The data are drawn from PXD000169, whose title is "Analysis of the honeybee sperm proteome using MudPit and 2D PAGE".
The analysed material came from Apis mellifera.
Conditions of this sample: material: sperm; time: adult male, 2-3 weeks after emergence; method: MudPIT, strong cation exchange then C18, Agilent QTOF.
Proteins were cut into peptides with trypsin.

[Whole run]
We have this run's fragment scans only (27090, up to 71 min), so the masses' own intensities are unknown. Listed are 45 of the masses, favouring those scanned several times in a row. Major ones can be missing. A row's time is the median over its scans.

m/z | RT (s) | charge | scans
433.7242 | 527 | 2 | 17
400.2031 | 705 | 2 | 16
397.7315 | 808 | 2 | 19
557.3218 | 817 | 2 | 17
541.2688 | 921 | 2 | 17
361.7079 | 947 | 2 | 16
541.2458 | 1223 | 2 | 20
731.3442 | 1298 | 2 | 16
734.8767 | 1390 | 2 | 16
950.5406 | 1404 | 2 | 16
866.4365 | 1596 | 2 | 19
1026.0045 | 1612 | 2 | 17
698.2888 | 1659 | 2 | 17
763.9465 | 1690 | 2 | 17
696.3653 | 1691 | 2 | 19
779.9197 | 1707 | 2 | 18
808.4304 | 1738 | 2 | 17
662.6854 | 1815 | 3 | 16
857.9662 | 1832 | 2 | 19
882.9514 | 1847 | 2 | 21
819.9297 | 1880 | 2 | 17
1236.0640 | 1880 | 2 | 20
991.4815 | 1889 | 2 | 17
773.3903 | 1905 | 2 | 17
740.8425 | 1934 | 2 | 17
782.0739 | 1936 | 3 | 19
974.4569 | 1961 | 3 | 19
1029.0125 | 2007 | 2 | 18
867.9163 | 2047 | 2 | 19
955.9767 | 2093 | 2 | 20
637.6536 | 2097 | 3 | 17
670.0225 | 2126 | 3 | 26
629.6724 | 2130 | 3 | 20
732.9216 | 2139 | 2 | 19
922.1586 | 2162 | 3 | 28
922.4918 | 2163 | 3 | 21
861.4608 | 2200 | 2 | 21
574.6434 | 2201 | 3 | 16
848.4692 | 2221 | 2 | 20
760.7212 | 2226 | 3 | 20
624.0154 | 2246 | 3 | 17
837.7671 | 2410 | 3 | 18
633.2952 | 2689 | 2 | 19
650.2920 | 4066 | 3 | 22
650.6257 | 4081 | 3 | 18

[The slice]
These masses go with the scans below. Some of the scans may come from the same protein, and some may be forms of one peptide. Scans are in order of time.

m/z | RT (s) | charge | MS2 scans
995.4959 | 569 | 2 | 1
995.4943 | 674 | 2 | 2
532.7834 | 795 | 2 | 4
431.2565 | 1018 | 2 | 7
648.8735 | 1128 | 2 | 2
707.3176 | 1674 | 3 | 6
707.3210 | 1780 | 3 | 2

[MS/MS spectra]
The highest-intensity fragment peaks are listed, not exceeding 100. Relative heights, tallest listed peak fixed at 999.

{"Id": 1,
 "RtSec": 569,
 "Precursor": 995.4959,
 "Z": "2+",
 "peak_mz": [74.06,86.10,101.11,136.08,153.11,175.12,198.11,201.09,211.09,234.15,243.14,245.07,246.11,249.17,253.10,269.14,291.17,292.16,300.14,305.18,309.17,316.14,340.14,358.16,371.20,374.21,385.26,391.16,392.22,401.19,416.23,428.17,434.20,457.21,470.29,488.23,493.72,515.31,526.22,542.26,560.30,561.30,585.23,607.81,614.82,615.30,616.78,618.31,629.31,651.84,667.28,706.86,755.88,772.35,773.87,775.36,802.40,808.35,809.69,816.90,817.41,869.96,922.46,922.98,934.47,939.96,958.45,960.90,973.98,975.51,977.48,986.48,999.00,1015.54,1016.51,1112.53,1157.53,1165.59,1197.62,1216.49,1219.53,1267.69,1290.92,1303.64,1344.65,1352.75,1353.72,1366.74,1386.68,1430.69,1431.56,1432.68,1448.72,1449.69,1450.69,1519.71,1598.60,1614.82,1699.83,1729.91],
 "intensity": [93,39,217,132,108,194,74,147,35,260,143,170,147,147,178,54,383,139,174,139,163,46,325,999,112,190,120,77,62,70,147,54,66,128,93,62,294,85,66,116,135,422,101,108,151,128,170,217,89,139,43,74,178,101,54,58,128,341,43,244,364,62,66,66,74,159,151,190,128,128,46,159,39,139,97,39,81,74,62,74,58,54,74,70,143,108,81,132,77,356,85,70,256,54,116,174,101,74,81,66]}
Interpretation: LEDLAYGGRPPSSSPATGSK - 99%
Source protein: 2-oxoglutarate dehydrogenase, mitochondrial (LOC413768, A0A7M7MNB4)
Peak identities: immonium T 74.06, immonium L/I 86.10, immonium K 101.11, y(2) 234.15, b(2) 243.14, TGS internal 246.11, y(3) 291.17, b(3) 358.16, y(4)-H2O 374.21, y(4) 392.22, y(6) 560.30, y(13)²⁺ 614.82, y(7)-H2O 629.31, b(14)-H2O²⁺ 706.86, b(15)-NH3²⁺ 755.88, y(17)²⁺ 816.90, y(17)²⁺+i 817.41, b(18)-H2O²⁺ 869.96, b(19)²⁺ 922.46, b(9)-NH3 958.45, b(9) 975.51, p-H2O²⁺ 986.48, y(11) 1015.54, y(14)-H2O 1267.69, b(14) 1430.69, y(15) 1448.72, y(16) 1519.71, y(17)-H2O 1614.82, b(17) 1699.83, y(18)-H2O 1729.91

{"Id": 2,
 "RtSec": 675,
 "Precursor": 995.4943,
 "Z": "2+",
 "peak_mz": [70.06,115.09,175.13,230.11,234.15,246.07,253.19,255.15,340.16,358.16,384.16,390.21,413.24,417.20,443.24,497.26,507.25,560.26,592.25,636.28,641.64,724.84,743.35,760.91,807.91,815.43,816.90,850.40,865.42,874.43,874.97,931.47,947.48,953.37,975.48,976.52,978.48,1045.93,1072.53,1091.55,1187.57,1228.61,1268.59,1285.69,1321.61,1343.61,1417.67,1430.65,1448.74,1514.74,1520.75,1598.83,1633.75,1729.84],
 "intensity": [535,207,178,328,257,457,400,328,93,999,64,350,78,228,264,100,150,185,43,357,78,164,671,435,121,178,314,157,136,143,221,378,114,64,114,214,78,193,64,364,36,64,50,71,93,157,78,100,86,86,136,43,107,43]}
Same precursor as scan 1, but 2 min later. Shared peaks include that scan's b(3), y(2), y(15) and y(17)²⁺.
Interpretation: LEDLAYGGRPPSSSPATGSK - 99%
Source protein: 2-oxoglutarate dehydrogenase, mitochondrial (LOC413768, A0A7M7MNB4)
Peak identities: immonium P 70.06, ATG internal 230.11, y(2) 234.15, b(3)-H2O 340.16, b(3) 358.16, y(15)²⁺ 724.84, y(17)-H2O²⁺ 807.91, y(17)²⁺ 816.90, b(17)²⁺ 850.40, y(18)-H2O²⁺ 865.42, y(18)²⁺ 874.43, a(9) 947.48, b(9) 975.48, b(10) 1072.53, y(13) 1228.61, y(14)-NH3 1268.59, y(14) 1285.69, b(13) 1343.61, b(14) 1430.65, y(15) 1448.74, b(16) 1598.83, y(18)-H2O 1729.84

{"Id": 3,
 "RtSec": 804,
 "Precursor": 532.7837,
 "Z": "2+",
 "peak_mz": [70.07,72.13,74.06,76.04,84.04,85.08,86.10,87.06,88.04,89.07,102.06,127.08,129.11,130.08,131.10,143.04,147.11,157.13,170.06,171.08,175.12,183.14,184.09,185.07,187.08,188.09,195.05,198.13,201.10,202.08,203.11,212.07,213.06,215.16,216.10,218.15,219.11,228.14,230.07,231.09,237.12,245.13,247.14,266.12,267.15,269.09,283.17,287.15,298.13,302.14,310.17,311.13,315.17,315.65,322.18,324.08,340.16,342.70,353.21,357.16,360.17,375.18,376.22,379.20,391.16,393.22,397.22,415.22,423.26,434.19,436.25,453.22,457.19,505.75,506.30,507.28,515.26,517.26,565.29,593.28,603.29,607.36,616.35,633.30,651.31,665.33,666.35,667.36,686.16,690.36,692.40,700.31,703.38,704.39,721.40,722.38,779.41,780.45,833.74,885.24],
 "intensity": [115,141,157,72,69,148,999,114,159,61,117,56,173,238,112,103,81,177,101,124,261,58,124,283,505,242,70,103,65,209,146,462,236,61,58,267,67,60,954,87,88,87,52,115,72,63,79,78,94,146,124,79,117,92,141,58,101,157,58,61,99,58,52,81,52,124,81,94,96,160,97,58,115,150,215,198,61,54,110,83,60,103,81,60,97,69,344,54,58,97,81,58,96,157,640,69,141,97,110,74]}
Interpretation: EGVITEAFAK - 90%
Source protein: 2-oxoglutarate dehydrogenase, mitochondrial (LOC413768, A0A7M7MNB4)
Peak identities: immonium T 74.06, immonium E-H2O 84.04, immonium L/I 86.10, a(1) 102.06, y(1) 147.11, y(2) 218.15, y(4) 436.25, y(5) 565.29, y(6) 666.35, y(7) 779.41

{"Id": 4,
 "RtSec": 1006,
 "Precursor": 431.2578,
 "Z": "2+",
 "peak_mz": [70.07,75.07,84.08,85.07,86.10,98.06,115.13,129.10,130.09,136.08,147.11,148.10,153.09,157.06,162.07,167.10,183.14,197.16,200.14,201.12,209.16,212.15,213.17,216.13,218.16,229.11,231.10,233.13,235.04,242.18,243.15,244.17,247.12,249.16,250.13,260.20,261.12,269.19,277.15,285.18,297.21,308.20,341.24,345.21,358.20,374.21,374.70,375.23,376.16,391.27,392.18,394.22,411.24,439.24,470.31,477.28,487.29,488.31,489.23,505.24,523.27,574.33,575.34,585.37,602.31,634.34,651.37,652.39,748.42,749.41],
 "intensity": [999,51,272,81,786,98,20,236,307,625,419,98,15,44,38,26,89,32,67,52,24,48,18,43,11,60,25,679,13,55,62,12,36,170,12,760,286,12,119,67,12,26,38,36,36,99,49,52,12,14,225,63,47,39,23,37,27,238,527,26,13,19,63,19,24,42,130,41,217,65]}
Interpretation: LPYLDIK - 99%
Source protein: Isocitrate dehydrogenase [NADP] (LOC551276, A0A7M7R7E3)
Peak identities: immonium P 70.07, immonium K-NH3 84.08, immonium L/I 86.10, y(1)-H2O 129.10, y(1)-NH3 130.09, immonium Y 136.08, y(1) 147.11, a(2) 183.14, LD internal 229.11, PY-CO internal 233.13, y(2)-H2O 242.18, YL-CO internal 249.16, y(2) 260.20, PY internal 261.12, YL internal 277.15, y(3)-NH3 358.20, b(3) 374.21, y(3) 375.23, YLD internal 392.18, b(4) 487.29, y(4) 488.31, PYLD internal 489.23, a(5) 574.33, b(5) 602.31, y(5)-NH3 634.34, y(5) 651.37, y(6) 748.42, y(6)+i 749.41

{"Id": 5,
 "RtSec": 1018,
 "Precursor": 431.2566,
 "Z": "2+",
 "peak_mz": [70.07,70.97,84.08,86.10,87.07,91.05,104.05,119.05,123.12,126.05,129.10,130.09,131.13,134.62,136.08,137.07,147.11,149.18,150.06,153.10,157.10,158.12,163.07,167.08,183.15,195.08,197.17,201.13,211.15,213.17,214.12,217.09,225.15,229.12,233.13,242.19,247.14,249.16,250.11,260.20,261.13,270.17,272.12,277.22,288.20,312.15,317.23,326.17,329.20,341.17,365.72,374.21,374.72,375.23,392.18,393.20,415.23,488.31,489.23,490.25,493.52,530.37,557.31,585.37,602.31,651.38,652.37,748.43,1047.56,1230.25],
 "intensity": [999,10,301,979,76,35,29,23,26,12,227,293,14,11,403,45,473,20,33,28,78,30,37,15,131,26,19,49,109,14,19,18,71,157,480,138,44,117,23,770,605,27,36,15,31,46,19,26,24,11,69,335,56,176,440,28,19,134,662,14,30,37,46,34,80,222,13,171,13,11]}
Same precursor as scan 4 and at about the same time. Recurring here: scan 4's b(3), b(5), y(1), y(2), y(3), y(4), y(5) and y(6).
Interpretation: LPYLDIK - 99%
Source protein: Isocitrate dehydrogenase [NADP] (LOC551276, A0A7M7R7E3)
Peak identities: immonium P 70.07, immonium K-NH3 84.08, immonium L/I 86.10, y(1)-H2O 129.10, y(1)-NH3 130.09, immonium Y 136.08, y(1) 147.11, a(2) 183.15, LD-CO internal 201.13, b(2) 211.15, LD internal 229.12, PY-CO internal 233.13, y(2)-H2O 242.19, y(2) 260.20, PY internal 261.13, b(3) 374.21, y(6)²⁺ 374.72, y(3) 375.23, YLD internal 392.18, y(4) 488.31, PYLD internal 489.23, b(5) 602.31, y(5) 651.38, y(5)+i 652.37, y(6) 748.43

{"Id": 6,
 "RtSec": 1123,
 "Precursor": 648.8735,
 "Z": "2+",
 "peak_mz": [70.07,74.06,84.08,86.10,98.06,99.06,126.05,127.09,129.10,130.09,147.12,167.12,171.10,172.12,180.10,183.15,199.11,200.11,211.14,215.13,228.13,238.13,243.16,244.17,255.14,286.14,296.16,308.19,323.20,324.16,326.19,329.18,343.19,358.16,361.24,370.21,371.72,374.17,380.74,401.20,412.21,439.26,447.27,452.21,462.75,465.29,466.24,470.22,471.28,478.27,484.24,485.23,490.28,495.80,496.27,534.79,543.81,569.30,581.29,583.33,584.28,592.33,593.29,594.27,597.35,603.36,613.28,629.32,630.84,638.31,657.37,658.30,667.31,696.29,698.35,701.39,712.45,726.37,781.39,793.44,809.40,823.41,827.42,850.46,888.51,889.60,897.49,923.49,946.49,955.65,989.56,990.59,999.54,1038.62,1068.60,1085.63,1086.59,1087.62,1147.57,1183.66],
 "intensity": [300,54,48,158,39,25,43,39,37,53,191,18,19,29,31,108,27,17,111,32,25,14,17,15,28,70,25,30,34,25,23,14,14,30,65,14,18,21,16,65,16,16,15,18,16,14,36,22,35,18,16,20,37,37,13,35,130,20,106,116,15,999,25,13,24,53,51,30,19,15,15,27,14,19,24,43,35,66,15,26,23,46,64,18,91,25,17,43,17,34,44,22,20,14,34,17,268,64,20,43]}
Interpretation: IPPTGIDIETIK - 99%
Source protein: 2-oxoglutarate dehydrogenase, mitochondrial (LOC413768, A0A7M7MNB4)
Peak identities: immonium P 70.07, immonium T 74.06, immonium K-NH3 84.08, immonium L/I 86.10, y(1)-H2O 129.10, y(1)-NH3 130.09, y(1) 147.12, a(2) 183.15, PT internal 199.11, b(2) 211.14, y(2)-NH3 243.16, GID internal 286.14, PPT internal 296.16, b(3) 308.19, DIE internal 358.16, y(3) 361.24, PTGID internal 484.24, y(4) 490.28, y(10)-H2O²⁺ 534.79, y(10)²⁺ 543.81, PPTGID internal 581.29, y(11)-H2O²⁺ 583.33, y(11)²⁺ 592.33, y(5) 603.36, y(6)-NH3 701.39, y(8) 888.51, y(9) 989.56, y(10)-H2O 1068.60, y(10) 1086.59, y(11) 1183.66

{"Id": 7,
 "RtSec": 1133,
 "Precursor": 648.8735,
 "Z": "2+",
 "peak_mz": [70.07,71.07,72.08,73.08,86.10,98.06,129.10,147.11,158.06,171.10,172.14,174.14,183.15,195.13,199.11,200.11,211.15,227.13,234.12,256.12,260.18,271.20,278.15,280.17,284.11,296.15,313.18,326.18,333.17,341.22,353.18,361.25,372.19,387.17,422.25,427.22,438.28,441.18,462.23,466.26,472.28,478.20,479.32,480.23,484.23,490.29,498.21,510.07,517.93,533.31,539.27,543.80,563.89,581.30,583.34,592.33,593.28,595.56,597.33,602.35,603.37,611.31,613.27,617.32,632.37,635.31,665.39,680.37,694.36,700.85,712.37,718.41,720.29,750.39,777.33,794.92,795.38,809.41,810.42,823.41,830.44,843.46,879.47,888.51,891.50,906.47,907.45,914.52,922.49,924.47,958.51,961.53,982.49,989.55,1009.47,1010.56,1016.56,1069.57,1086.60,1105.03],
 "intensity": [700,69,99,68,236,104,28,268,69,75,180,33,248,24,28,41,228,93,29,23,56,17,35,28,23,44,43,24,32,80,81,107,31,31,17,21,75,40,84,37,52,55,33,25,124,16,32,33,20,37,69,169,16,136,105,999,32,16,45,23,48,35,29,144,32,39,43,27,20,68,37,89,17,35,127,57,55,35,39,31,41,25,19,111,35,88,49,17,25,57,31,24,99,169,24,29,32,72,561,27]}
The same precursor as scan 6 and at about the same time. Shared peaks include scan 6's y(3), y(4), y(5), y(8), y(9), y(10), y(10)²⁺ and y(11)²⁺.
Interpretation: IPPTGIDIETIK - 99%
Source protein: 2-oxoglutarate dehydrogenase, mitochondrial (LOC413768, A0A7M7MNB4)
Peak identities: immonium P 70.07, immonium P+i 71.07, immonium L/I 86.10, y(1) 147.11, a(2) 183.15, PT internal 199.11, b(2) 211.15, PPTG internal 353.18, y(3) 361.25, a(5) 438.28, b(5) 466.26, y(4)-H2O 472.28, y(4) 490.29, y(10)²⁺ 543.80, y(11)-H2O²⁺ 583.34, y(11)²⁺ 592.33, PTGIDI internal 597.33, y(5) 603.37, b(7) 694.36, y(6) 718.41, y(8) 888.51, y(9) 989.55, y(10)-NH3 1069.57, y(10) 1086.60

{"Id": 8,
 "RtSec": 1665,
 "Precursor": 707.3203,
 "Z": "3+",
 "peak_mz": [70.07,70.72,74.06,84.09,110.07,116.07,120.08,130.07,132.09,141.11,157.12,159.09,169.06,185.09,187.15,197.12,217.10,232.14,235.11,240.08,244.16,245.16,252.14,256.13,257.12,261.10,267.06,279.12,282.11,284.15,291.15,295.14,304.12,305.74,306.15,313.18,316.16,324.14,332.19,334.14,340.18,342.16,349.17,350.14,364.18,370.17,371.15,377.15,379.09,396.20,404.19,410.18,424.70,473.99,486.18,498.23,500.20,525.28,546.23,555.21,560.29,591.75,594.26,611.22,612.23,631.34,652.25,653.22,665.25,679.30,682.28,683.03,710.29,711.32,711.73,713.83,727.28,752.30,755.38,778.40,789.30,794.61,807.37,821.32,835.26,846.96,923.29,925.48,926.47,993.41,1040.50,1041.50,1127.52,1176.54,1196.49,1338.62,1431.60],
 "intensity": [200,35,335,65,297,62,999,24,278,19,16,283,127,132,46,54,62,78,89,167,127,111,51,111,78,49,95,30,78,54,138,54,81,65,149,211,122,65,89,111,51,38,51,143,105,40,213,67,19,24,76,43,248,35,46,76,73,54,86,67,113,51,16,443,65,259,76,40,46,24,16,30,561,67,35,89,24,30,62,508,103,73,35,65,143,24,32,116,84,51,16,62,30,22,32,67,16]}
Interpretation: GDWHDVPWSDFFATQSPK - 99%
Source protein: 2-oxoglutarate dehydrogenase, mitochondrial (LOC413768, A0A7M7MNB4)
Peak identities: immonium P 70.07, y(1)²⁺ 74.06, immonium H 110.07, immonium F 120.08, immonium W 159.09, SP internal 185.09, y(2) 244.16, FF internal 295.14, y(3)-H2O 313.18, y(6)²⁺ 316.16, SDF internal 350.14, DVPW internal 498.23, y(5) 560.29, b(5) 611.22, y(6) 631.34, b(6) 710.29, y(13)²⁺ 755.38, y(7) 778.40, b(7)-H2O 789.30, b(7) 807.37, y(8) 925.48, y(8)+i 926.47, b(8) 993.41, y(9) 1040.50, y(10) 1127.52

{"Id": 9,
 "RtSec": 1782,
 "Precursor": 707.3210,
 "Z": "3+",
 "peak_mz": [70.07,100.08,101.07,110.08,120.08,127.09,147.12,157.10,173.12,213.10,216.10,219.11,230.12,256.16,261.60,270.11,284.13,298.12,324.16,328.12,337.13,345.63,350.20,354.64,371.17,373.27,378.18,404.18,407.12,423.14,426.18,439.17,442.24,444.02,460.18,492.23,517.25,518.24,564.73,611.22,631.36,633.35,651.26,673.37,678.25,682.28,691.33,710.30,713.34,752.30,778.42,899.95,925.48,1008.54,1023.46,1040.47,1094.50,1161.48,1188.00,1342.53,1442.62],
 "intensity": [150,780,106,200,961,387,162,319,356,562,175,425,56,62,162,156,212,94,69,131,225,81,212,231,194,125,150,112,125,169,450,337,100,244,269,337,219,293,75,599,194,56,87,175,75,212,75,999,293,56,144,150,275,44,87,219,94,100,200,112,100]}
Same precursor as scan 8, but 2 min later. Recurring here: scan 8's b(5), b(6), y(7) and y(8).
Interpretation: GDWHDVPWSDFFATQSPK - 90%
Source protein: 2-oxoglutarate dehydrogenase, mitochondrial (LOC413768, A0A7M7MNB4)
Peak identities: immonium P 70.07, immonium Q 101.07, immonium F 120.08, y(1) 147.12, y(3)-H2O²⁺ 157.10, b(7)²⁺ 404.18, DWH internal 439.17, y(4)-NH3 442.24, b(5) 611.22, y(6) 631.36, b(6) 710.30, y(7) 778.42, y(8) 925.48, y(9)-NH3 1023.46, y(9) 1040.47, b(11) 1342.53

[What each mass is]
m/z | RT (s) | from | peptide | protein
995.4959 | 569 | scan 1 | LEDLAYGGRPPSSSPATGSK | 2-oxoglutarate dehydrogenase, mitochondrial (A0A7M7MNB4)
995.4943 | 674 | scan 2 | LEDLAYGGRPPSSSPATGSK | 2-oxoglutarate dehydrogenase, mitochondrial (A0A7M7MNB4)
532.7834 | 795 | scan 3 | EGVITEAFAK | 2-oxoglutarate dehydrogenase, mitochondrial (A0A7M7MNB4)
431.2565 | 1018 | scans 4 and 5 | LPYLDIK | Isocitrate dehydrogenase [NADP] (A0A7M7R7E3)
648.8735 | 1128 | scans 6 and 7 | IPPTGIDIETIK | 2-oxoglutarate dehydrogenase, mitochondrial (A0A7M7MNB4)
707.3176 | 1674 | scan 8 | GDWHDVPWSDFFATQSPK | 2-oxoglutarate dehydrogenase, mitochondrial (A0A7M7MNB4)
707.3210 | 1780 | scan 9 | GDWHDVPWSDFFATQSPK | 2-oxoglutarate dehydrogenase, mitochondrial (A0A7M7MNB4)

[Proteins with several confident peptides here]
- Scans 1, 2, 3, 6, 7, 8 and 9: 4 peptides of 2-oxoglutarate dehydrogenase, mitochondrial (LOC413768, A0A7M7MNB4). These scans cover residues 584-593, 619-636, 639-650 and 1016-1035 of its 1053 residues.